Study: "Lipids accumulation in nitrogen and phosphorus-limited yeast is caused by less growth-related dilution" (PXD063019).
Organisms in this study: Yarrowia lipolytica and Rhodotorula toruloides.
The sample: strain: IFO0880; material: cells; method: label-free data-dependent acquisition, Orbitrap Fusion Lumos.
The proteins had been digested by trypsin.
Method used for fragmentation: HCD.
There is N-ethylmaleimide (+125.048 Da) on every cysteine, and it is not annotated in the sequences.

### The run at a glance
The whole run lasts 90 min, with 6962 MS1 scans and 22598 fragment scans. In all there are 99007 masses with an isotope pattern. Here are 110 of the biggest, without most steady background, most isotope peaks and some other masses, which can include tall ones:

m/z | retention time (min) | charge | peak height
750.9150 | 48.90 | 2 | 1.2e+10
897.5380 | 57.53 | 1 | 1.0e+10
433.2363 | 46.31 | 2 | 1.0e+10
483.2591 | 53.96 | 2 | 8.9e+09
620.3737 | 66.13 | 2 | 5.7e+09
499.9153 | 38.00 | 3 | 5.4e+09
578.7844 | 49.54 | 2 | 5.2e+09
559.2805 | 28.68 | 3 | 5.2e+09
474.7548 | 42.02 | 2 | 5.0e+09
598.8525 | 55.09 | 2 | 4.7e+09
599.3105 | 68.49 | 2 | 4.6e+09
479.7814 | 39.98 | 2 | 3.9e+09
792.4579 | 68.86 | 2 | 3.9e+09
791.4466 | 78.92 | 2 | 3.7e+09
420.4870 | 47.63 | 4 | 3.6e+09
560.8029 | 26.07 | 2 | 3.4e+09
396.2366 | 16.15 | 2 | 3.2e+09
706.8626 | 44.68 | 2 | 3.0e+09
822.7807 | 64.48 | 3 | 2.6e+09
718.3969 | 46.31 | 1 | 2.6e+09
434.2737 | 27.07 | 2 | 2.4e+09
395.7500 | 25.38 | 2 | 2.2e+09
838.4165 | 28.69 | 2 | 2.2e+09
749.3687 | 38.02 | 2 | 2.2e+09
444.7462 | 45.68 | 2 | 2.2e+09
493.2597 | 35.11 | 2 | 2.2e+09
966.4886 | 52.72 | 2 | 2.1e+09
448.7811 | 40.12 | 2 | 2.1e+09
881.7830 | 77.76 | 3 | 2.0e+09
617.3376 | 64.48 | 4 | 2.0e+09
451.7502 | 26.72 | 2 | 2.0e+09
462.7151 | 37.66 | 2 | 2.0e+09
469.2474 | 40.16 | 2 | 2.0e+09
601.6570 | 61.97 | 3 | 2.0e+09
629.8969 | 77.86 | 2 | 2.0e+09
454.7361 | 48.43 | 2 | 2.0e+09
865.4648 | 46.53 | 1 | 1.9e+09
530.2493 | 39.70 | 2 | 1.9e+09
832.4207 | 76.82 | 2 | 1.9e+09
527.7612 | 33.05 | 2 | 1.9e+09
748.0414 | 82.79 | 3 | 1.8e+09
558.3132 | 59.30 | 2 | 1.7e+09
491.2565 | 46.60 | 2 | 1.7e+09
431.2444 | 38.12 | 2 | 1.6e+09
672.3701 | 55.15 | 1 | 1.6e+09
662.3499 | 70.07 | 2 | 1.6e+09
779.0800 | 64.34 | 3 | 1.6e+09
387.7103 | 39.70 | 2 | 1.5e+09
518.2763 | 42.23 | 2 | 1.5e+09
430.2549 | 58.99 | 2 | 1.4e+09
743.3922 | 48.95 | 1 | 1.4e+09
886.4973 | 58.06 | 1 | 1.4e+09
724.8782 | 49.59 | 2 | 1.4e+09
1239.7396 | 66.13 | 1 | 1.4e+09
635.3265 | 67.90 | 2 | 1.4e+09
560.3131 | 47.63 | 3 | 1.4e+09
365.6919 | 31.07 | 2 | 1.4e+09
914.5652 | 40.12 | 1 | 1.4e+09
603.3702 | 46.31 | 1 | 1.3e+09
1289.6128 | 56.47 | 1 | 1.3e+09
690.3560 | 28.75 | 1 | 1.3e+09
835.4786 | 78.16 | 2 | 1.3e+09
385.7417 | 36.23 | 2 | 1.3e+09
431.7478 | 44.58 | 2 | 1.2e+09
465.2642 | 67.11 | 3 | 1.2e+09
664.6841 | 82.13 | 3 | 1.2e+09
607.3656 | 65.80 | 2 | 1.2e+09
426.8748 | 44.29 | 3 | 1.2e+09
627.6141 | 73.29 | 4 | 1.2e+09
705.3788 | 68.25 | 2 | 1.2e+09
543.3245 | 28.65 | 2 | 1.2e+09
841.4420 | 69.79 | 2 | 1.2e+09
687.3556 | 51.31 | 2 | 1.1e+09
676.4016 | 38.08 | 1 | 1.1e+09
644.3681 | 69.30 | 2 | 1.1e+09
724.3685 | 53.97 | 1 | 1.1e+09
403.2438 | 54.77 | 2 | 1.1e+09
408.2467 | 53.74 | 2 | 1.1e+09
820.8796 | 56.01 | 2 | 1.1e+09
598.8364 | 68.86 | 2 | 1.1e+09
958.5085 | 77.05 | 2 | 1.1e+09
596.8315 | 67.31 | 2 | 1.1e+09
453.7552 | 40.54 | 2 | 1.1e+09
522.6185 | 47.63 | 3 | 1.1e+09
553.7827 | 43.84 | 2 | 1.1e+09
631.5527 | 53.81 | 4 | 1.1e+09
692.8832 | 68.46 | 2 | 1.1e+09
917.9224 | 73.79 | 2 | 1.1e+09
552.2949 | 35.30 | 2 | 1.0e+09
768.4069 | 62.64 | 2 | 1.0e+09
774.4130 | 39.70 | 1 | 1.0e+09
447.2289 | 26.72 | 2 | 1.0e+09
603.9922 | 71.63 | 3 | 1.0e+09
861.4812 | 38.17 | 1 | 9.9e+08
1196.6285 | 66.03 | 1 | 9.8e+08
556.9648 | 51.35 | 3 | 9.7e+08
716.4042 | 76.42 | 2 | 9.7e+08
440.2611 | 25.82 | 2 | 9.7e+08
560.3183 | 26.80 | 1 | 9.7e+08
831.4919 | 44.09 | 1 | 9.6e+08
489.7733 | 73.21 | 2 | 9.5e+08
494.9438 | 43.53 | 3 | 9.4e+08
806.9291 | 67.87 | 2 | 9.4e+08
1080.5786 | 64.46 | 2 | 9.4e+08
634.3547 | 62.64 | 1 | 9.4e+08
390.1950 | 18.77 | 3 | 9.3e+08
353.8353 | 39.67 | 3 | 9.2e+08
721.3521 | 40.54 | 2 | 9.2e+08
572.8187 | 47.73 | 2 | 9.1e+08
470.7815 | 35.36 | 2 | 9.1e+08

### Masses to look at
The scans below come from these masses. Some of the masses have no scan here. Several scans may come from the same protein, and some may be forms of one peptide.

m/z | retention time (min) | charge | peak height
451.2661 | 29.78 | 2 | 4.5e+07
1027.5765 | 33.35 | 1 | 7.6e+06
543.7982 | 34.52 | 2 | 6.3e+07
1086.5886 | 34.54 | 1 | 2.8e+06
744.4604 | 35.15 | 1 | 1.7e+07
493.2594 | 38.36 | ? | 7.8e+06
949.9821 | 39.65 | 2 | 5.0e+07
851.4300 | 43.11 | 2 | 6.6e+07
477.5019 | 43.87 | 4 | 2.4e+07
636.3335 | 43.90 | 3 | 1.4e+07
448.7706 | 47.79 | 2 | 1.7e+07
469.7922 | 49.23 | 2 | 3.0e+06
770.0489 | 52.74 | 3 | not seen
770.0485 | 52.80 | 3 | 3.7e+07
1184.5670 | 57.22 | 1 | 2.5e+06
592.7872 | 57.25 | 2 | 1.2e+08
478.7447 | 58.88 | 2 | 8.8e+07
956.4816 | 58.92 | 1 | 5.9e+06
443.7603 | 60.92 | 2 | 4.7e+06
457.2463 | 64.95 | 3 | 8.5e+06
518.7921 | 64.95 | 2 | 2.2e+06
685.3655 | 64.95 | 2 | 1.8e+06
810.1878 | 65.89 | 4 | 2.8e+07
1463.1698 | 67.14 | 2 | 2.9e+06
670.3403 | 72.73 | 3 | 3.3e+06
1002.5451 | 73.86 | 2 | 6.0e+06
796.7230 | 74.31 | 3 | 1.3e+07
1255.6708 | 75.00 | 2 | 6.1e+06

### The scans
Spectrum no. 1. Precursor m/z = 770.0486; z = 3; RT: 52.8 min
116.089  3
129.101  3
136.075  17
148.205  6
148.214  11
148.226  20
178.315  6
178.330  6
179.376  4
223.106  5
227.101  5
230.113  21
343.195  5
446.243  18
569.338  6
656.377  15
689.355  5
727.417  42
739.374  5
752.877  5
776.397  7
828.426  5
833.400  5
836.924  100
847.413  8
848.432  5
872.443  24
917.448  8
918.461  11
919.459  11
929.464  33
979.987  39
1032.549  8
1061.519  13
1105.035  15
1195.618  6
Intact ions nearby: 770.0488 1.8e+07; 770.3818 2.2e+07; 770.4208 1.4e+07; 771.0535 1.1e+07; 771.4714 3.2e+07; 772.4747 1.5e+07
Peak identities:
752.88	y_13^2
836.92	y_15^2 +PA
872.44	y_16^2 +A
929.46	y_17^2 +N
979.99	y_18^2 +T
1061.52	y_19^2 +Y
1105.04	y_20^2 +S
136.08	immonium Y
Possible identities:
- VSYTNAPAAAYRPTYSFTTAR (confidence 0.90)
Source protein: Purple acid phosphatase (FGENESH: predicted gene_10.38, A0A0K3CLM7)

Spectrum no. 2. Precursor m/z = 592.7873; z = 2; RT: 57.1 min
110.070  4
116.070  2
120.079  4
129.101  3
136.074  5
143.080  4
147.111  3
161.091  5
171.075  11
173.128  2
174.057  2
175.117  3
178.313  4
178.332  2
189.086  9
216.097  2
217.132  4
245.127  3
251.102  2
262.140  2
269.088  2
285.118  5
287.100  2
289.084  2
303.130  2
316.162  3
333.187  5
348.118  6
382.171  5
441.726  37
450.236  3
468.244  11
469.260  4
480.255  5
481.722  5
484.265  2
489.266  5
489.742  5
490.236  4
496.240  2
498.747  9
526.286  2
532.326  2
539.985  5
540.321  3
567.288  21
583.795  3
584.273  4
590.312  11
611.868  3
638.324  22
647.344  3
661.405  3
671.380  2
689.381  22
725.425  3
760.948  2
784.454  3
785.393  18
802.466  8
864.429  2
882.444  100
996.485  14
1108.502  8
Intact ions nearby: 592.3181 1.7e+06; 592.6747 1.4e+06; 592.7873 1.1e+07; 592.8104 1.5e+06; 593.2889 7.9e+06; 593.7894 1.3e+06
Peak identities:
175.12	y_1 +R
333.19	y_3 +GT
480.26	y_4 +F
567.29	y_5 +S
638.32	y_6 +A
785.39	y_7 +F
882.44	y_8 +P
441.73	y_8^2
996.49	y_9 +N
498.75	y_9^2
189.09	b_2 +ST
303.13	b_3 +N
316.16	y_3-NH3
864.43	y_8-H2O
489.74	y_9-H2O^2
490.24	y_9-NH3^2
171.08	b_2-H2O
285.12	b_3-H2O
382.17	b_4-H2O
161.09	a_2
584.27	parent-NH3^2
216.10	internal TN
217.13	internal PF-CO
245.13	internal PF
120.08	immonium F
Possible identities:
- STNPFASFGTR (confidence 0.99)
Source protein: BY PROTMAP: gi|472583799|gb|EMS21423.1| epidermal growth factor receptor substrate 15 [Rhodosporidium toruloides NP11] gi|647402217|emb|CDR48498.1| RHTO0S18e01376g1_1 [Rhodosporidium toruloides] (FGENESH: predicted gene_4.77, A0A0K3CD12)

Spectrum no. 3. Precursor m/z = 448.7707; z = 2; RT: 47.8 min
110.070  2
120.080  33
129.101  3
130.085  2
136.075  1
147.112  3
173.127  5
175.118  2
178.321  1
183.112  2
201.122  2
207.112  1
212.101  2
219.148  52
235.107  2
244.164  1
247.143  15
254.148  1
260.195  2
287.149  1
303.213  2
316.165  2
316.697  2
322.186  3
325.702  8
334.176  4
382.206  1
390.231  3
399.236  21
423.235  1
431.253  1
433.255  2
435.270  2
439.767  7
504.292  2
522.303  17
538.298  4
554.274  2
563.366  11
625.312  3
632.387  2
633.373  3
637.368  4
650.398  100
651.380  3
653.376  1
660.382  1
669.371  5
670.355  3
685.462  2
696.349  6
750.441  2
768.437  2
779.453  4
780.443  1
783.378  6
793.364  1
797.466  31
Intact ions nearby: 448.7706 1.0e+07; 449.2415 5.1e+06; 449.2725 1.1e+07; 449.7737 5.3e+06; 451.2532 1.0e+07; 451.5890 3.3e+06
Peak identities:
147.11	y_1 +K
303.21	y_2 +R
563.37	y_4 +IF
650.40	y_5 +S
325.70	y_5^2
797.47	y_6 +F
399.24	y_6^2
247.14	b_2 +VF
334.18	b_3 +S
129.10	y_1-H2O
130.09	y_1-NH3
433.26	y_3-NH3
632.39	y_5-H2O
633.37	y_5-NH3
316.70	y_5-H2O^2
779.45	y_6-H2O
780.44	y_6-NH3
390.23	y_6-H2O^2
316.17	b_3-H2O
219.15	a_2
439.77	parent-H2O^2
173.13	internal SI-CO
183.11	internal SI-H2O
201.12	internal SI
207.11	internal FS-CO
235.11	internal FS
504.29	internal SIFR
120.08	immonium F
Possible identities:
- VFSIFRK (confidence 0.98)
Source protein: Uncharacterized protein (AAT19DRAFT_12807, A0A2T0ACQ0)

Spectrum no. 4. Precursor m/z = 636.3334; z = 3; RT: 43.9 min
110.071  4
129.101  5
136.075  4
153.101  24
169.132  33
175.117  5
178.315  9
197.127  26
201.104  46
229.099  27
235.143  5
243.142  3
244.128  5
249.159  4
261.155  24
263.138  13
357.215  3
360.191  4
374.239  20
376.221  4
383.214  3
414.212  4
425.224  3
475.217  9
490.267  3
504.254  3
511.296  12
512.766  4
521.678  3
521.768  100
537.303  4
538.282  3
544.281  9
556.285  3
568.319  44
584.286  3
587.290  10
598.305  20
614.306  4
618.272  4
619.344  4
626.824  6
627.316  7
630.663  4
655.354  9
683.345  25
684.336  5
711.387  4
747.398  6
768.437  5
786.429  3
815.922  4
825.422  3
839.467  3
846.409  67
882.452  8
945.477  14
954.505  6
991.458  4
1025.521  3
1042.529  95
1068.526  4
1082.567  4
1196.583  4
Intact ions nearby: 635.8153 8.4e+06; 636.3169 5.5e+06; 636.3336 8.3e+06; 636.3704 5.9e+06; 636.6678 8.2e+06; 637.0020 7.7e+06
Peak identities:
175.12	y_1 +R
383.21	y_3 +AH
598.31	y_5 +SQ
711.39	y_6 +I
825.42	y_7 +N
882.45	y_8 +G
1068.53	y_10 +DA
626.82	y_12^2 +LA
747.40	y_15^2 +AAV
815.92	y_16^2 +H
544.28	y_16^3
414.21	b_3 +LYH
556.29	b_5 +AA
655.35	b_6 +V
768.44	b_7 +L
839.47	b_8 +A
954.51	b_9 +D
1082.57	b_11 +AG
1196.58	b_12 +N
538.28	b_5-H2O
249.16	a_2
630.66	parent-NH3^3
110.07	immonium H
136.08	immonium Y
Possible identities:
- LYHAAVLADAGNISQAHR (confidence 0.99)
Source protein: Protein transport protein sec16 (FGENESH: predicted gene_6.397, A0A0K3CCZ0)

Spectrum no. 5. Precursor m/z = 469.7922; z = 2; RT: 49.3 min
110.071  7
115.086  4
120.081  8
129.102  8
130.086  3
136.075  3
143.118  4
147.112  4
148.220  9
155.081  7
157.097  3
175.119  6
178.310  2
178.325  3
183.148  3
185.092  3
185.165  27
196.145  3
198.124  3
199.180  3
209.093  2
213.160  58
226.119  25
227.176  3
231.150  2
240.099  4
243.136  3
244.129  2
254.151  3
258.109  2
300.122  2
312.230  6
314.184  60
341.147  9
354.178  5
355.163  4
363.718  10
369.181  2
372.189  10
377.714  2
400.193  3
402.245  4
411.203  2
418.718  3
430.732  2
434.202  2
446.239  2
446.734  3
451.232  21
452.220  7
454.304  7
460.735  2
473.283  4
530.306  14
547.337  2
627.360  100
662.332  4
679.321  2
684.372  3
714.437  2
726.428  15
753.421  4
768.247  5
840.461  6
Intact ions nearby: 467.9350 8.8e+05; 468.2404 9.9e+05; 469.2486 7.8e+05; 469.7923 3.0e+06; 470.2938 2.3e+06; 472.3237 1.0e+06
Peak identities:
175.12	y_1 +R
402.25	y_4 +GLG
473.28	y_5 +A
530.31	y_6 +G
627.36	y_7 +P
314.18	y_7^2
726.43	y_8 +V
363.72	y_8^2
213.16	b_2 +VL
312.23	b_3 +V
185.17	a_2
155.08	internal PG
226.12	internal PGA
254.15	internal VPG
Possible identities:
- VLVPGAGLGR (confidence 0.99)
Source protein: carnosine N-methyltransferase (RHTO0S_05e08262g, A0A061ATG2)

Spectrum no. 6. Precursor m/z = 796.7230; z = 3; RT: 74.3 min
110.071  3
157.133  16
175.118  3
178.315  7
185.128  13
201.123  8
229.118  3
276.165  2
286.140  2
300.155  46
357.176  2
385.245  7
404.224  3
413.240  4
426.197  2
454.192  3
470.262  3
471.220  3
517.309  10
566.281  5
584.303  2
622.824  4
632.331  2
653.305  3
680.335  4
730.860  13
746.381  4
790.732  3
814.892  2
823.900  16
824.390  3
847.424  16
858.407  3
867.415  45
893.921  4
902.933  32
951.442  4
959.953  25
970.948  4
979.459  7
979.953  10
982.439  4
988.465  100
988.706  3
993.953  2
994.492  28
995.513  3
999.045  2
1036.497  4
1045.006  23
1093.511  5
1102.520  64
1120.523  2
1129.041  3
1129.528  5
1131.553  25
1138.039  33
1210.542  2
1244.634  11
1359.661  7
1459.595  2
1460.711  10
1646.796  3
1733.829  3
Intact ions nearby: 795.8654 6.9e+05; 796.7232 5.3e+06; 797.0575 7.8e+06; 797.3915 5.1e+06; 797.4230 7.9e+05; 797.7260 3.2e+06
Peak identities:
175.12	y_1 +R
276.17	y_2 +T
404.22	y_3 +Q
517.31	y_4 +I
632.33	y_5 +D
746.38	y_6 +N
847.42	y_7 +T
994.49	y_8 +F
1131.55	y_9 +H
566.28	y_9^2
1244.63	y_10 +L
622.82	y_10^2
1359.66	y_11 +D
680.34	y_11^2
1460.71	y_12 +T
730.86	y_12^2
1646.80	y_13 +W
823.90	y_13^2
1733.83	y_14 +S
867.42	y_14^2
902.93	y_15^2 +A
959.95	y_16^2 +N
988.47	y_17^2 +G
1045.01	y_18^2 +L
1102.52	y_19^2 +D
1138.04	y_20^2 +A
185.13	b_2 +IA
300.16	b_3 +D
413.24	b_4 +L
470.26	b_5 +G
584.30	b_6 +N
814.89	y_13-H2O^2
858.41	y_14-H2O^2
893.92	y_15-H2O^2
951.44	y_16-NH3^2
979.46	y_17-H2O^2
979.95	y_17-NH3^2
1036.50	y_18-NH3^2
1093.51	y_19-H2O^2
1129.04	y_20-H2O^2
1129.53	y_20-NH3^2
157.13	a_2
385.25	a_4
201.12	internal DL-CO
229.12	internal DL
286.14	internal DLG
357.18	internal DIQ
471.22	internal NDIQ
110.07	immonium H
Possible identities:
- IADLGNASWTDLHFTNDIQTR (confidence 0.99)
Source protein: non-specific serine/threonine protein kinase (RHTO0S_10e04412g, A0A061B5H8)

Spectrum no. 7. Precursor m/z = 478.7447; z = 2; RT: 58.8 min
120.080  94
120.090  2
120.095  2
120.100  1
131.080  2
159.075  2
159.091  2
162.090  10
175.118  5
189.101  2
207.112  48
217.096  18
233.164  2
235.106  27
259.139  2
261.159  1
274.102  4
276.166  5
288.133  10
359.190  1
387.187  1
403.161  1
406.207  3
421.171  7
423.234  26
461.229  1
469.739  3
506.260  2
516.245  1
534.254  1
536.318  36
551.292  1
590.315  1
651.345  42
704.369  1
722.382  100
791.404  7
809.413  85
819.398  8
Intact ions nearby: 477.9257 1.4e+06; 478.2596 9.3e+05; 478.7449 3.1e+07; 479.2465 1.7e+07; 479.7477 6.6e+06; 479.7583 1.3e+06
Peak identities:
175.12	y_1 +R
276.17	y_2 +T
423.23	y_3 +F
536.32	y_4 +I
651.35	y_5 +D
722.38	y_6 +A
809.41	y_7 +S
235.11	b_2 +FS
421.17	b_4 +AD
534.25	b_5 +I
259.14	y_2-NH3
406.21	y_3-NH3
704.37	y_6-H2O
791.40	y_7-H2O
217.10	b_2-H2O
288.13	b_3-H2O
403.16	b_4-H2O
516.25	b_5-H2O
207.11	a_2
506.26	a_5
469.74	parent-H2O^2
131.08	internal SA-CO
159.08	internal SA
233.16	internal IF-CO
261.16	internal IF
274.10	internal SAD
387.19	internal SADI
120.08	immonium F
Possible identities:
- FSADIFTR (confidence 0.99)
Source protein: non-specific serine/threonine protein kinase (RHTO0S_10e04412g, A0A061B5H8)

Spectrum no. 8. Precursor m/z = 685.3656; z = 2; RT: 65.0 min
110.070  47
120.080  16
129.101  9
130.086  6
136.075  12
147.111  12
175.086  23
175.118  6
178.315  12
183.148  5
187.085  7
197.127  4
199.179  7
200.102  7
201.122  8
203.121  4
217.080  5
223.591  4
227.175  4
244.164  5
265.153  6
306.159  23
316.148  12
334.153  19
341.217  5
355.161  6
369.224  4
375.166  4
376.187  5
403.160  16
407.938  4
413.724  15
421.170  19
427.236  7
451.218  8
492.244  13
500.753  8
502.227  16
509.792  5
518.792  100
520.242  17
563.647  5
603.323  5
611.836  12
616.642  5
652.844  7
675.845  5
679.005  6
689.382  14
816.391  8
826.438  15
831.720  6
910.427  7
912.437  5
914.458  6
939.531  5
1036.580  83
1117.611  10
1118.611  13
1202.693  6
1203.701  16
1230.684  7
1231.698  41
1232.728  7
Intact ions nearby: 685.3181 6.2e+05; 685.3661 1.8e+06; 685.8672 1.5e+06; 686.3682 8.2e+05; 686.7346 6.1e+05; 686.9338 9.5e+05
Peak identities:
147.11	y_1 +K
689.38	y_6
826.44	y_7 +H
413.72	y_7^2
939.53	y_8 +L
1036.58	y_9 +P
518.79	y_9^2
611.84	y_10^2 +W
334.15	b_2 +FW
129.10	y_1-H2O
130.09	y_1-NH3
509.79	y_9-H2O^2
603.32	y_10-NH3^2
316.15	b_2-H2O
306.16	a_2
341.22	internal VLQ
110.07	immonium H
120.08	immonium F
Possible identities:
- FWPLHSVLQDK (confidence 0.95)
Source protein: non-specific serine/threonine protein kinase (RHTO0S_10e04412g, A0A061B5H8)

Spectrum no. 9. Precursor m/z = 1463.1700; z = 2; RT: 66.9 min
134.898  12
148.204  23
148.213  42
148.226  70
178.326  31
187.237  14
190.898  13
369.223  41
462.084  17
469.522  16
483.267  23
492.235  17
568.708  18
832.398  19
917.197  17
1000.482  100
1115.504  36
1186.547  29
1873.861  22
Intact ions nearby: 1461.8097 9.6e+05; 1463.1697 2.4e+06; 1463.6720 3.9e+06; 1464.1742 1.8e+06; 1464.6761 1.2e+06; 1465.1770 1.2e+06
Peak identities:
369.22	y_3 +PPR
483.27	y_4 +N
832.40	y_7 +SFD
1000.48	y_9 +PA
1115.50	y_10 +D
1186.55	y_11 +A
1873.86	y_18
Possible identities:
- TIYSASSIDNPSSTDSLADPASFDNPPR (confidence 0.90)
Source protein: BY PROTMAP: gi|472588593|gb|EMS26065.1| Origin recognition complex, subunit 5 [Rhodosporidium toruloides NP11] gi|647396382|emb|CDR38517.1| RHTO0S03e10396g1_1 [Rhodosporidium toruloides] (FGENESH: predicted gene_1.441, A0A0K3C7V6)

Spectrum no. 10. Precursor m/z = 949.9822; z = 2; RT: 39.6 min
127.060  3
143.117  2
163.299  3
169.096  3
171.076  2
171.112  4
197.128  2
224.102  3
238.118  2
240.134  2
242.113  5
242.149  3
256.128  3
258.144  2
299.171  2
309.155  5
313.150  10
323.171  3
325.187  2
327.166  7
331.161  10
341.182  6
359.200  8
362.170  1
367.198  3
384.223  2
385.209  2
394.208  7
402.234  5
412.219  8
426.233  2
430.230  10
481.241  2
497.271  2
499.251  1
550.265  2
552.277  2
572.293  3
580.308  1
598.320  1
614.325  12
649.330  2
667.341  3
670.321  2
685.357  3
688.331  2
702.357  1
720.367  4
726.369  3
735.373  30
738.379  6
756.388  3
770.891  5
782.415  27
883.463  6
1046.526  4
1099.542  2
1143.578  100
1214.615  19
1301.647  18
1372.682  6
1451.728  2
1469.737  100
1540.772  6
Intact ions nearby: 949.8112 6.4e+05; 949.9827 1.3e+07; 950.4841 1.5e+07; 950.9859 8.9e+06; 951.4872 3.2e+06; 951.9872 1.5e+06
Peak identities:
359.20	y_3 +PSR
614.33	y_6 +PSA
782.42	y_8 +PA
883.46	y_9 +T
1046.53	y_10 +Y
1143.58	y_11 +P
572.29	y_11^2
1301.65	y_13 +SA
1372.68	y_14 +A
735.37	y_15^2 +P
770.89	y_16^2 +A
171.11	b_2 +VA
258.14	b_3 +S
430.23	b_5 +TA
598.32	b_7 +PA
685.36	b_8 +S
756.39	b_9 +A
1214.62	b_13
1469.74	b_16 +APS
1540.77	b_17 +A
726.37	y_15-H2O^2
240.13	b_3-H2O
341.18	b_4-H2O
412.22	b_5-H2O
580.31	b_7-H2O
667.34	b_8-H2O
738.38	b_9-H2O
1099.54	b_12-H2O
1451.73	b_16-H2O
143.12	a_2
402.23	a_5
169.10	internal AP
238.12	internal PAS-H2O
256.13	internal PAS
327.17	internal APAS
331.16	internal ASTA
362.17	internal PYT
367.20	internal TPAP
Possible identities:
- VASTAPASAPYTPAPSAPSR (confidence 0.99)
Source protein: Protein transport protein sec16 (FGENESH: predicted gene_6.397, A0A0K3CCZ0)

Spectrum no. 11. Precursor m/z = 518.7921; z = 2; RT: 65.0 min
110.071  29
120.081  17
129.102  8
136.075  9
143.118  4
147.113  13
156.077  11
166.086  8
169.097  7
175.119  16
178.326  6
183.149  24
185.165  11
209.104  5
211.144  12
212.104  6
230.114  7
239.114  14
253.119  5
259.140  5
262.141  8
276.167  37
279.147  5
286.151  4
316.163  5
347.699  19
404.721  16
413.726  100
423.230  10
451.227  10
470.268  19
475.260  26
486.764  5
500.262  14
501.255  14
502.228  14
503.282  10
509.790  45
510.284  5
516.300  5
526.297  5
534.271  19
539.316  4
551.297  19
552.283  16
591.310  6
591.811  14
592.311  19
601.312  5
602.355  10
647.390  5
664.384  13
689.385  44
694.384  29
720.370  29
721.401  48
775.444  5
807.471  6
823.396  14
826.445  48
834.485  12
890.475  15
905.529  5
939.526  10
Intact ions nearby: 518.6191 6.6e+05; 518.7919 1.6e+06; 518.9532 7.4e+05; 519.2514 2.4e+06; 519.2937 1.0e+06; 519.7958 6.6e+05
Relative to scan 8, this peptide measures about 333.15 Da lighter. The two peak together, so the shorter may have broken off the longer in the ion source. The peaks in common include scan 8's y_1, y_6, y_7, y_7^2 and y_8.
Peak identities:
147.11	y_1 +K
262.14	y_2 +D
503.28	y_4 +LQ
602.36	y_5 +V
689.39	y_6 +S
826.45	y_7 +H
413.73	y_7^2
939.53	y_8 +L
470.27	y_8^2
211.14	b_2 +PL
647.39	b_6
775.44	b_7 +Q
890.48	b_8 +D
129.10	y_1-H2O
404.72	y_7-H2O^2
516.30	b_5-H2O
183.15	a_2
509.79	parent-H2O^2
510.28	parent-NH3^2
110.07	immonium H
Possible identities:
- PLHSVLQDK (confidence 0.99)
Source protein: non-specific serine/threonine protein kinase (RHTO0S_10e04412g, A0A061B5H8)

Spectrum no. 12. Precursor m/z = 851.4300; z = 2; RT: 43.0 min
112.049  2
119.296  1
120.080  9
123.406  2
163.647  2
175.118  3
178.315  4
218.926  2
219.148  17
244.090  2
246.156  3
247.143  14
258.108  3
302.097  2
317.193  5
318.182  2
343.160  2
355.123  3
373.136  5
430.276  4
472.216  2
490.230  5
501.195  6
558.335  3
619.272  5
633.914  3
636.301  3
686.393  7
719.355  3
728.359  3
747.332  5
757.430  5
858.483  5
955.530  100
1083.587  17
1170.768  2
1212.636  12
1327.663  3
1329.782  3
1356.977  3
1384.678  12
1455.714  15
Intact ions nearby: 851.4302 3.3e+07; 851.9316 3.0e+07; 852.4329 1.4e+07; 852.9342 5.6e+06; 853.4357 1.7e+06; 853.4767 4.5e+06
Peak identities:
175.12	y_1 +R
246.16	y_2 +A
317.19	y_3 +A
430.28	y_4 +L
558.34	y_5 +Q
686.39	y_6 +Q
757.43	y_7 +A
858.48	y_8 +T
955.53	y_9 +P
1083.59	y_10 +Q
1212.64	y_11 +E
1327.66	y_12 +D
1384.68	y_13 +G
1455.71	y_14 +A
728.36	y_14^2
247.14	b_2 +FV
318.18	b_3 +A
490.23	b_5 +GD
619.27	b_6 +E
747.33	b_7 +Q
719.36	y_14-H2O^2
472.22	b_5-H2O
219.15	a_2
258.11	internal EQ
302.10	internal GDE
343.16	internal VAGD
355.12	internal DEQ-H2O
373.14	internal DEQ
120.08	immonium F
Possible identities:
- FVAGDEQPTAQQLAAR (confidence 0.99)
Source protein: Protein transport protein sec16 (FGENESH: predicted gene_6.397, A0A0K3CCZ0)

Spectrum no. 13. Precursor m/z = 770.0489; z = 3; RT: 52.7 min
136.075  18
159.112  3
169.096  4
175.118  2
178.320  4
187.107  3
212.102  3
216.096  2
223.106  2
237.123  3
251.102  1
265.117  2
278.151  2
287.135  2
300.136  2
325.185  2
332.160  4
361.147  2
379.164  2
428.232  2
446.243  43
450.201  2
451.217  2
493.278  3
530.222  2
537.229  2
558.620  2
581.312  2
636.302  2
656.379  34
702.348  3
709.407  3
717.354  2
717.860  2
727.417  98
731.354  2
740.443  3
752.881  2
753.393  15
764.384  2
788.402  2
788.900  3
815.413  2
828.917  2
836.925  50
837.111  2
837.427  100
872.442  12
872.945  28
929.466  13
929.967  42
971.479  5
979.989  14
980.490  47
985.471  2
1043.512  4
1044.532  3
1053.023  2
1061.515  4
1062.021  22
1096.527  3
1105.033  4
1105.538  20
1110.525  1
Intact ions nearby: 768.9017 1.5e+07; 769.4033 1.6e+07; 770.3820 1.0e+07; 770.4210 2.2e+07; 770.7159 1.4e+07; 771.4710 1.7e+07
The same precursor as scan 1 and at about the same time. The peaks in common include that scan's y_13^2, y_15^2, y_16^2, y_17^2, y_18^2, y_19^2 and y_20^2.
Peak identities:
175.12	y_1 +R
1043.51	y_9
717.35	y_12^2 +AYR
752.88	y_13^2 +A
788.40	y_14^2 +A
836.93	y_15^2 +P
872.44	y_16^2 +A
929.47	y_17^2 +N
979.99	y_18^2 +T
1061.52	y_19^2 +Y
1105.03	y_20^2 +S
187.11	b_2 +VS
451.22	b_4 +YT
636.30	b_6 +NA
971.48	y_18-NH3^2
1096.53	y_20-NH3^2
169.10	b_2-H2O
332.16	b_3-H2O
159.11	a_2
764.38	parent-NH3^3
287.14	internal TNA
450.20	internal YTNA
136.08	immonium Y
717.86	y_12^2 isotope
788.90	y_14^2 isotope
Possible identities:
- VSYTNAPAAAYRPTYSFTTAR (confidence 0.99)
Source protein: Purple acid phosphatase (FGENESH: predicted gene_10.38, A0A0K3CLM7)

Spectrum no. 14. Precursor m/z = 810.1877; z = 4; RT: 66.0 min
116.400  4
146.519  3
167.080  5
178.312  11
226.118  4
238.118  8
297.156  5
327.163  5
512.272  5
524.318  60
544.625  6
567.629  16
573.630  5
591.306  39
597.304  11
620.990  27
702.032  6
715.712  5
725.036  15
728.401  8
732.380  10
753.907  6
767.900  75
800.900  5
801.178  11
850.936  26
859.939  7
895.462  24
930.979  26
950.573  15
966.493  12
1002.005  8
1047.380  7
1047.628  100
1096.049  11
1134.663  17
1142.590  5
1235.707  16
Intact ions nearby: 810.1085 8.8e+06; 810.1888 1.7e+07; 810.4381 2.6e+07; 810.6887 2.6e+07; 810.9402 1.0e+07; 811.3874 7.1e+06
Peak identities:
950.57	y_9
1047.63	y_10 +P
524.32	y_10^2
1134.66	y_11 +S
1235.71	y_12 +T
728.40	b_6
732.38	b_14^2
767.90	b_15^2 +A
512.27	b_15^3
544.63	b_16^3 +P
859.94	b_17^2 +S
573.63	b_17^3
895.46	b_18^2 +A
597.30	b_18^3
930.98	b_19^2 +A
620.99	b_19^3
966.49	b_20^2 +A
1002.01	b_21^2 +A
702.03	b_22^3 +T
1096.05	b_23^2 +S
850.94	b_17-H2O^2
226.12	internal PQ
327.16	internal AAPS
Possible identities:
- RQDLSKPPQPSSAAAPSAAAATSPPVNPLAALR (confidence 0.90)
Source protein: protein-tyrosine-phosphatase (FGENESH: predicted gene_6.378, A0A0K3CGE1)

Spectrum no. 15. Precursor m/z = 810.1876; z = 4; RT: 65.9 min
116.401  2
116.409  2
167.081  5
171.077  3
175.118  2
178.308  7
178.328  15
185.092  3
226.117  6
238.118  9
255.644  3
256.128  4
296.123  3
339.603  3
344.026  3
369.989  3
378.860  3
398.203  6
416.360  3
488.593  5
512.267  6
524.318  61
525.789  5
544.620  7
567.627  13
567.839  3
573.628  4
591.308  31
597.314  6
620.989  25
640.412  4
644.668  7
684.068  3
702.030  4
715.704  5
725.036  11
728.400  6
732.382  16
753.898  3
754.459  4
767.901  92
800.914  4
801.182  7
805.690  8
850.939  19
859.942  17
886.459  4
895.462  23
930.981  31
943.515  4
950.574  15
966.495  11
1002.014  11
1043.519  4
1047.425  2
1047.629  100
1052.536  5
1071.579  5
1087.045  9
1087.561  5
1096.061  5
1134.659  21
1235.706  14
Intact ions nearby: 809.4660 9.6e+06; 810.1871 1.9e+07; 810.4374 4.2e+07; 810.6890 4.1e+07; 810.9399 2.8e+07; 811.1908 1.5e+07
The same precursor as scan 14 and at about the same time. The peaks in common include scan 14's b_21^2, b_22^3, b_23^2, y_9, y_10, y_10^2, y_11 and y_12.
Peak identities:
175.12	y_1 +R
640.41	y_6
754.46	y_7 +N
950.57	y_9 +PV
1047.63	y_10 +P
524.32	y_10^2
1134.66	y_11 +S
567.84	y_11^2
1235.71	y_12 +T
728.40	b_6
525.79	b_9^2 +PPQ
732.38	b_14^2
488.59	b_14^3
767.90	b_15^2 +A
512.27	b_15^3
544.62	b_16^3 +P
859.94	b_17^2 +S
573.63	b_17^3
895.46	b_18^2 +A
597.31	b_18^3
930.98	b_19^2 +A
620.99	b_19^3
966.50	b_20^2 +A
644.67	b_20^3
1002.01	b_21^2 +A
1052.54	b_22^2 +T
702.03	b_22^3
1096.06	b_23^2 +S
850.94	b_17-H2O^2
886.46	b_18-H2O^2
1087.05	b_23-H2O^2
805.69	parent-H2O^4
167.08	internal PS-H2O
185.09	internal PS
226.12	internal PQ
238.12	internal APS-H2O
256.13	internal APS
398.20	internal PSAAA
Possible identities:
- RQDLSKPPQPSSAAAPSAAAATSPPVNPLAALR (confidence 0.99)
Source protein: protein-tyrosine-phosphatase (FGENESH: predicted gene_6.378, A0A0K3CGE1)

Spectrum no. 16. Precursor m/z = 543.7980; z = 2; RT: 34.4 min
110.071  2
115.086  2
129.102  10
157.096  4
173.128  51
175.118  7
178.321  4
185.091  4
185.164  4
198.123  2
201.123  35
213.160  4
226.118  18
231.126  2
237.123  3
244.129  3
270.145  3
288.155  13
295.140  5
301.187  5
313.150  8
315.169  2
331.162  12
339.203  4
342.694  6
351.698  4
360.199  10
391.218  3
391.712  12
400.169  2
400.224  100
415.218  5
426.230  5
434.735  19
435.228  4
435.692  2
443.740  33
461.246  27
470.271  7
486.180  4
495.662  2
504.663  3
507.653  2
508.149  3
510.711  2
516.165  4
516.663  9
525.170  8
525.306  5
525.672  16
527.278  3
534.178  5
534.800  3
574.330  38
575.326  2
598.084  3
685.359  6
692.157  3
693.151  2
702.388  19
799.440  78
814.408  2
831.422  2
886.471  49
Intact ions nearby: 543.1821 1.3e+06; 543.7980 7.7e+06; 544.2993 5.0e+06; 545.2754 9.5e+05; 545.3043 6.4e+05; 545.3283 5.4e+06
Peak identities:
175.12	y_1 +R
360.20	y_3 +GQ
461.25	y_4 +T
574.33	y_5 +L
702.39	y_6 +Q
351.70	y_6^2
799.44	y_7 +P
400.22	y_7^2
886.47	y_8 +S
443.74	y_8^2
201.12	b_2 +SL
288.16	b_3 +S
685.36	y_6-NH3
342.69	y_6-H2O^2
391.22	y_7-H2O^2
391.71	y_7-NH3^2
434.74	y_8-H2O^2
435.23	y_8-NH3^2
270.15	b_3-H2O
173.13	a_2
157.10	internal SP-CO
185.09	internal SP
198.12	internal PQ-CO
226.12	internal PQ
295.14	internal SPQ-H2O
313.15	internal SPQ
339.20	internal PQL
Possible identities:
- SLSPQLTGQR (confidence 0.99)
Source protein: BY PROTMAP: gi|472583799|gb|EMS21423.1| epidermal growth factor receptor substrate 15 [Rhodosporidium toruloides NP11] gi|647402217|emb|CDR48498.1| RHTO0S18e01376g1_1 [Rhodosporidium toruloides] (FGENESH: predicted gene_4.77, A0A0K3CD12)

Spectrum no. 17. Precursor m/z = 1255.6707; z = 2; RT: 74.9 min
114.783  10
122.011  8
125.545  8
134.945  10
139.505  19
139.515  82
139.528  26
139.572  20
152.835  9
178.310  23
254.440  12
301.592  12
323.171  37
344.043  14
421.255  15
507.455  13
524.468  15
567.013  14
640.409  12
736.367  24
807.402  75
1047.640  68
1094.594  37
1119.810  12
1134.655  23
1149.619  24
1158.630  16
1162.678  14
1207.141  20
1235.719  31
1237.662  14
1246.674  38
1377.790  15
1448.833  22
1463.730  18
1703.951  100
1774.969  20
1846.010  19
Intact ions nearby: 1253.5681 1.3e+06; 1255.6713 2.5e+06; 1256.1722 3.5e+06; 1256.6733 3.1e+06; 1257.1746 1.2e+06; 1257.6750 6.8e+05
Compared with scan 15, this peptide measures about 727.39 Da lighter. The peaks in common include scan 15's y_6, y_10, y_11 and y_12.
Peak identities:
640.41	y_6
1047.64	y_10
1134.66	y_11 +S
1235.72	y_12 +T
1377.79	y_14 +AA
1448.83	y_15 +A
1703.95	y_18 +PSA
1774.97	y_19 +A
1846.01	y_20 +A
1094.59	y_24^2
1158.63	y_25^2 +Q
1207.14	y_26^2 +P
323.17	b_3 +PPQ
736.37	b_8
807.40	b_9 +A
1463.73	b_17
1149.62	y_25-H2O^2
1246.67	parent-H2O^2
Possible identities:
- PPQPSSAAAPSAAAATSPPVNPLAALR (confidence 0.90)
Source protein: protein-tyrosine-phosphatase (FGENESH: predicted gene_6.378, A0A0K3CGE1)

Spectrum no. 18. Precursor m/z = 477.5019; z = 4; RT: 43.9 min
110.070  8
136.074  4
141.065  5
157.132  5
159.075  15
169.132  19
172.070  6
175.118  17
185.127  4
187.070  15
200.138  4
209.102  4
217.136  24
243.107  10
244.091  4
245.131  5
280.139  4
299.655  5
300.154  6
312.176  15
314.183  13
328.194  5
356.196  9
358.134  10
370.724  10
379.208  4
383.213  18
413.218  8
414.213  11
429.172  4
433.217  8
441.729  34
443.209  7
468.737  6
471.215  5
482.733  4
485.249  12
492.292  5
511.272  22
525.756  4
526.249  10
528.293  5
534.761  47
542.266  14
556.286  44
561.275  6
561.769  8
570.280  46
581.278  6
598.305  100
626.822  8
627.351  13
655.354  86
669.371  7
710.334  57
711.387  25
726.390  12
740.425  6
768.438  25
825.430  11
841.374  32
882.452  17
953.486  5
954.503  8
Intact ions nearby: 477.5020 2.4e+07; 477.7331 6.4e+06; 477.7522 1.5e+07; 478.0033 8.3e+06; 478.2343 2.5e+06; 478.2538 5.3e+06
The same neutral mass as scan 4, at another charge and at about the same time. Recurring here: scan 4's b_9, y_1, y_3, y_5, y_6, y_7, y_8 and y_12^2.
Peak identities:
175.12	y_1 +R
312.18	y_2 +H
383.21	y_3 +A
511.27	y_4 +Q
598.31	y_5 +S
299.66	y_5^2
711.39	y_6 +I
356.20	y_6^2
825.43	y_7 +N
413.22	y_7^2
882.45	y_8 +G
441.73	y_8^2
953.49	y_9 +A
534.76	y_10^2 +D
570.28	y_11^2 +A
626.82	y_12^2 +L
414.21	b_3 +LYH
485.25	b_4 +A
556.29	b_5 +A
655.35	b_6 +V
768.44	b_7 +L
954.50	b_9 +AD
581.28	y_5-NH3
433.22	y_8-NH3^2
468.74	y_9-NH3^2
525.76	y_10-H2O^2
526.25	y_10-NH3^2
561.28	y_11-H2O^2
561.77	y_11-NH3^2
528.29	a_5
157.13	internal LA-CO
159.08	internal AD-CO
172.07	internal GN
185.13	internal LA
187.07	internal AD
209.10	internal HA
243.11	internal AGN
244.09	internal DAG
280.14	internal HAA
300.15	internal LAD
358.13	internal DAGN
379.21	internal HAAV
110.07	immonium H
136.07	immonium Y
Possible identities:
- LYHAAVLADAGNISQAHR (confidence 0.99)
Source protein: Protein transport protein sec16 (FGENESH: predicted gene_6.397, A0A0K3CCZ0)

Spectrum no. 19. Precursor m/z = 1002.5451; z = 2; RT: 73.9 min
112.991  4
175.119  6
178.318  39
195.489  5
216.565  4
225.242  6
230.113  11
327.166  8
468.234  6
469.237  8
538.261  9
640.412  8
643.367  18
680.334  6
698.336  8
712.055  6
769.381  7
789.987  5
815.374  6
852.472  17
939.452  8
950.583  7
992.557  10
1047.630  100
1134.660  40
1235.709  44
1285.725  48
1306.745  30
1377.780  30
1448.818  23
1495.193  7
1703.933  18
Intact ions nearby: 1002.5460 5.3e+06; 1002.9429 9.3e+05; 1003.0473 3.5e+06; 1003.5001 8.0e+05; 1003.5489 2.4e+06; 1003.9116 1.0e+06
Relative to scan 17, this peptide measures about 506.25 Da lighter. Shared peaks include scan 17's y_6, y_10, y_11, y_12, y_14, y_15 and y_18. Moved by the same mass: scan 17's b_8 to 230.11 (b_3 here).
Peak identities:
175.12	y_1 +R
640.41	y_6
950.58	y_9 +PVN
1047.63	y_10 +P
1134.66	y_11 +S
1235.71	y_12 +T
1306.75	y_13 +A
1377.78	y_14 +A
1448.82	y_15 +A
1703.93	y_18 +PSA
852.47	y_18^2
230.11	b_3 +SAA
769.38	b_10
538.26	b_7-H2O
680.33	b_9-H2O
939.45	b_12-H2O
327.17	internal AAPS
469.24	internal PSAAAA
Possible identities:
- SAAAPSAAAATSPPVNPLAALR (confidence 0.99)
Source protein: protein-tyrosine-phosphatase (FGENESH: predicted gene_6.378, A0A0K3CGE1)

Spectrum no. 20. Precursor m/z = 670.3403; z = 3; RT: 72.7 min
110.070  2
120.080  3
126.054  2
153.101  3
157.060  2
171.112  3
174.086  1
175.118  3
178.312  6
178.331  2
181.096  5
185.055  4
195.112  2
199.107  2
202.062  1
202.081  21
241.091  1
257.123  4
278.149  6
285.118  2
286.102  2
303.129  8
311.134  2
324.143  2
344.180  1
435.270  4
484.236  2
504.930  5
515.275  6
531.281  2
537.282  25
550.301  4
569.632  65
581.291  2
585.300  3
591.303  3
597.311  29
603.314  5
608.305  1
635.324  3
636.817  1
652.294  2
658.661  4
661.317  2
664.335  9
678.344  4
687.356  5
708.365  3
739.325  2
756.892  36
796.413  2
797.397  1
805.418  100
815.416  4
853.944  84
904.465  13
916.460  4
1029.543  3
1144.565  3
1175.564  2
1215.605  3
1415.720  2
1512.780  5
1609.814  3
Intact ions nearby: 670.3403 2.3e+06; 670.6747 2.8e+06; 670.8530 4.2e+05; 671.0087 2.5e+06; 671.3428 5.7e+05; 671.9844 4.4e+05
Peak identities:
175.12	y_1 +R
435.27	y_3 +LF
550.30	y_4 +D
687.36	y_5 +H
344.18	y_5^2
815.42	y_6 +Q
916.46	y_7 +T
1029.54	y_8 +L
515.28	y_8^2
1144.57	y_9 +D
1215.61	y_10 +A
608.31	y_10^2
1415.72	y_12 +SL
708.37	y_12^2
1512.78	y_13 +P
756.89	y_13^2
1609.81	y_14 +P
805.42	y_14^2
853.94	y_15^2 +P
569.63	y_15^3
904.47	y_16^2 +T
603.31	y_16^3
202.08	b_2 +SN
303.13	b_3 +T
797.40	y_6-H2O
796.41	y_14-H2O^2
185.06	b_2-NH3
285.12	b_3-H2O
286.10	b_3-NH3
174.09	a_2
664.34	parent-H2O^3
171.11	internal TP-CO
181.10	internal TP-H2O
195.11	internal PP
199.11	internal TP
484.24	internal PSLAD
581.29	internal PPSLAD
110.07	immonium H
120.08	immonium F
Possible identities:
- SNTPPPSLADLTQHDLFR (confidence 0.99)
Source protein: JmjC domain-containing protein (AAT19DRAFT_10904, A0A2S9ZYC4)

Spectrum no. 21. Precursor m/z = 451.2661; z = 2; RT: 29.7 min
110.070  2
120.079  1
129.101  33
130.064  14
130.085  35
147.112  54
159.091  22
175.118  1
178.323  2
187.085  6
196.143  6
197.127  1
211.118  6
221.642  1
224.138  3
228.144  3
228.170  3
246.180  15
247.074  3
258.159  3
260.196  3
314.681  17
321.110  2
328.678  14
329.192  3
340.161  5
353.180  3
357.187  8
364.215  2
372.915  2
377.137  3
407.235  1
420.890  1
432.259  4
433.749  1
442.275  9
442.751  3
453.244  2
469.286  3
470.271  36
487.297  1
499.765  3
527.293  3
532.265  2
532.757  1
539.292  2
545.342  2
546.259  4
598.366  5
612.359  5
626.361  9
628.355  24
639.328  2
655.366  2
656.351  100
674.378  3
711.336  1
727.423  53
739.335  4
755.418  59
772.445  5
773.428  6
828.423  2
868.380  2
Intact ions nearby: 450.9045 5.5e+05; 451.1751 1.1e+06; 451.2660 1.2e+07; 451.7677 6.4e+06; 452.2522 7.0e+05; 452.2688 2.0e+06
Peak identities:
147.11	y_1 +K
246.18	y_2 +V
432.26	y_3 +W
545.34	y_4 +I
674.38	y_5 +E
228.14	b_2 +AR
357.19	b_3 +E
470.27	b_4 +I
656.35	b_5 +W
328.68	b_5^2
755.42	b_6 +V
129.10	y_1-H2O
130.09	y_1-NH3
228.17	y_2-H2O
407.24	y_6-NH3^2
211.12	b_2-NH3
340.16	b_3-NH3
453.24	b_4-NH3
639.33	b_5-NH3
329.19	a_3
442.28	a_4
628.36	a_5
727.42	a_6
442.75	parent-NH3^2
159.09	immonium W
Possible identities:
- AREIWVK (confidence 0.85)
Source protein: BY PROTMAP: gi|472583799|gb|EMS21423.1| epidermal growth factor receptor substrate 15 [Rhodosporidium toruloides NP11] gi|647402217|emb|CDR48498.1| RHTO0S18e01376g1_1 [Rhodosporidium toruloides] (FGENESH: predicted gene_4.77, A0A0K3CD12)

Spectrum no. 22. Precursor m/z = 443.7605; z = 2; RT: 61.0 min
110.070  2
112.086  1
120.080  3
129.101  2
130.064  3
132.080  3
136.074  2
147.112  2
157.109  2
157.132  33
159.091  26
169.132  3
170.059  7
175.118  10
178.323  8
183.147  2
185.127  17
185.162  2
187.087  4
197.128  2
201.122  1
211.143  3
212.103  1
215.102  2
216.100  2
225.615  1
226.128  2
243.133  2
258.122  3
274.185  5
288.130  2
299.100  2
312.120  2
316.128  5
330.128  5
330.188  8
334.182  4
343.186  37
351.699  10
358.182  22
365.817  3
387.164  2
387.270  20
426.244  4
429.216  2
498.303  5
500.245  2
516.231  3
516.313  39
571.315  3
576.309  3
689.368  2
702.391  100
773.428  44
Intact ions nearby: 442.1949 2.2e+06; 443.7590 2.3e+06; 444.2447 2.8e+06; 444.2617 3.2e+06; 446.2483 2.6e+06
Peak identities:
175.12	y_1 +R
274.19	y_2 +V
387.27	y_3 +I
516.31	y_4 +E
702.39	y_5 +W
351.70	y_5^2
773.43	y_6 +A
185.13	b_2 +LA
500.25	b_4 +WE
157.11	y_1-H2O
498.30	y_4-H2O
343.19	y_5-NH3^2
157.13	a_2
243.13	internal EI
258.12	internal AW
316.13	internal WE
387.16	internal AWE
112.09	immonium R-NH3
159.09	immonium W
Possible identities:
- LAWEIVR (confidence 0.95)
Source protein: carnosine N-methyltransferase (RHTO0S_05e08262g, A0A061ATG2)

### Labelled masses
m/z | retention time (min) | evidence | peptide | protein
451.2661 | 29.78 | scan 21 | AREIWVK | BY PROTMAP: gi|472583799|gb|EMS21423.1| epidermal growth factor receptor substrate 15 [Rhodosporidium toruloides NP11] gi|647402217|emb|CDR48498.1| RHTO0S18e01376g1_1 [Rhodosporidium toruloides] (A0A0K3CD12)
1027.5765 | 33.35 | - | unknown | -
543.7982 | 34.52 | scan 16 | SLSPQLTGQR | BY PROTMAP: gi|472583799|gb|EMS21423.1| epidermal growth factor receptor substrate 15 [Rhodosporidium toruloides NP11] gi|647402217|emb|CDR48498.1| RHTO0S18e01376g1_1 [Rhodosporidium toruloides] (A0A0K3CD12)
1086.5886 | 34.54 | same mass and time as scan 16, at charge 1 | SLSPQLTGQR | BY PROTMAP: gi|472583799|gb|EMS21423.1| epidermal growth factor receptor substrate 15 [Rhodosporidium toruloides NP11] gi|647402217|emb|CDR48498.1| RHTO0S18e01376g1_1 [Rhodosporidium toruloides] (A0A0K3CD12)
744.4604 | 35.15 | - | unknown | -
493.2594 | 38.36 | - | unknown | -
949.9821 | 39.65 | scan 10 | VASTAPASAPYTPAPSAPSR | Protein transport protein sec16 (A0A0K3CCZ0)
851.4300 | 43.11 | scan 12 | FVAGDEQPTAQQLAAR | Protein transport protein sec16 (A0A0K3CCZ0)
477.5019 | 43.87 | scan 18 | LYHAAVLADAGNISQAHR | Protein transport protein sec16 (A0A0K3CCZ0)
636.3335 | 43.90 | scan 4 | LYHAAVLADAGNISQAHR | Protein transport protein sec16 (A0A0K3CCZ0)
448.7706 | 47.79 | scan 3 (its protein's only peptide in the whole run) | VFSIFRK | Uncharacterized protein (A0A2T0ACQ0) (rests on one peptide)
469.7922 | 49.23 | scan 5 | VLVPGAGLGR | carnosine N-methyltransferase (A0A061ATG2)
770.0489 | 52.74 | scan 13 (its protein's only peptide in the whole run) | VSYTNAPAAAYRPTYSFTTAR | Purple acid phosphatase (A0A0K3CLM7) (rests on one peptide)
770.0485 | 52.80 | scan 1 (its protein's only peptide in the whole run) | VSYTNAPAAAYRPTYSFTTAR | Purple acid phosphatase (A0A0K3CLM7) (rests on one peptide)
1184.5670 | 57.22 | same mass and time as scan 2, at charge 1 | STNPFASFGTR | BY PROTMAP: gi|472583799|gb|EMS21423.1| epidermal growth factor receptor substrate 15 [Rhodosporidium toruloides NP11] gi|647402217|emb|CDR48498.1| RHTO0S18e01376g1_1 [Rhodosporidium toruloides] (A0A0K3CD12)
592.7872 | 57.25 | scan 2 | STNPFASFGTR | BY PROTMAP: gi|472583799|gb|EMS21423.1| epidermal growth factor receptor substrate 15 [Rhodosporidium toruloides NP11] gi|647402217|emb|CDR48498.1| RHTO0S18e01376g1_1 [Rhodosporidium toruloides] (A0A0K3CD12)
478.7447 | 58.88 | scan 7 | FSADIFTR | non-specific serine/threonine protein kinase (A0A061B5H8)
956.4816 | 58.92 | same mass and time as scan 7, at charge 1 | FSADIFTR | non-specific serine/threonine protein kinase (A0A061B5H8)
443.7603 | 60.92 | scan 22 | LAWEIVR | carnosine N-methyltransferase (A0A061ATG2)
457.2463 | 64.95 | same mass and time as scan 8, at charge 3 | FWPLHSVLQDK | non-specific serine/threonine protein kinase (A0A061B5H8)
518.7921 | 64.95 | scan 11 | PLHSVLQDK | non-specific serine/threonine protein kinase (A0A061B5H8)
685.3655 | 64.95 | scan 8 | FWPLHSVLQDK | non-specific serine/threonine protein kinase (A0A061B5H8)
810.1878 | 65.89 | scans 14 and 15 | RQDLSKPPQPSSAAAPSAAAATSPPVNPLAALR | protein-tyrosine-phosphatase (A0A0K3CGE1)
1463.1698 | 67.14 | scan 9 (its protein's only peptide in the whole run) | TIYSASSIDNPSSTDSLADPASFDNPPR | BY PROTMAP: gi|472588593|gb|EMS26065.1| Origin recognition complex, subunit 5 [Rhodosporidium toruloides NP11] gi|647396382|emb|CDR38517.1| RHTO0S03e10396g1_1 [Rhodosporidium toruloides] (A0A0K3C7V6) (rests on one peptide)
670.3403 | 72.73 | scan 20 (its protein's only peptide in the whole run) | SNTPPPSLADLTQHDLFR | JmjC domain-containing protein (A0A2S9ZYC4) (rests on one peptide)
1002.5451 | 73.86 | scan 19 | SAAAPSAAAATSPPVNPLAALR | protein-tyrosine-phosphatase (A0A0K3CGE1)
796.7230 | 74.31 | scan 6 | IADLGNASWTDLHFTNDIQTR | non-specific serine/threonine protein kinase (A0A061B5H8)
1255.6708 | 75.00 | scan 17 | PPQPSSAAAPSAAAATSPPVNPLAALR | protein-tyrosine-phosphatase (A0A0K3CGE1)

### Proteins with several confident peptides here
- Scans 2, 16 and 21: 3 peptides of BY PROTMAP: gi|472583799|gb|EMS21423.1| epidermal growth factor receptor substrate 15 [Rhodosporidium toruloides NP11] gi|647402217|emb|CDR48498.1| RHTO0S18e01376g1_1 [Rhodosporidium toruloides] (FGENESH: predicted gene_4.77, A0A0K3CD12). These scans cover residues 192-198, 436-445 and 791-801 of its 1438 residues.
- Scans 4, 10, 12 and 18: 3 peptides of Protein transport protein sec16 (FGENESH: predicted gene_6.397, A0A0K3CCZ0). These scans cover residues 750-769, 1729-1746 and 1816-1831 of its 2264 residues.
- Scans 5 and 22: 2 peptides of carnosine N-methyltransferase (RHTO0S_05e08262g, A0A061ATG2). These scans cover residues 172-188 of its 377 residues.
- Scans 6, 7, 8 and 11: 4 peptides of non-specific serine/threonine protein kinase (RHTO0S_10e04412g, A0A061B5H8). These scans cover residues 471-491, 562-569 and 581-591 of its 719 residues.
- Scans 14, 15, 17 and 19: 3 peptides of protein-tyrosine-phosphatase (FGENESH: predicted gene_6.378, A0A0K3CGE1). These scans cover residues 332-364 of its 533 residues.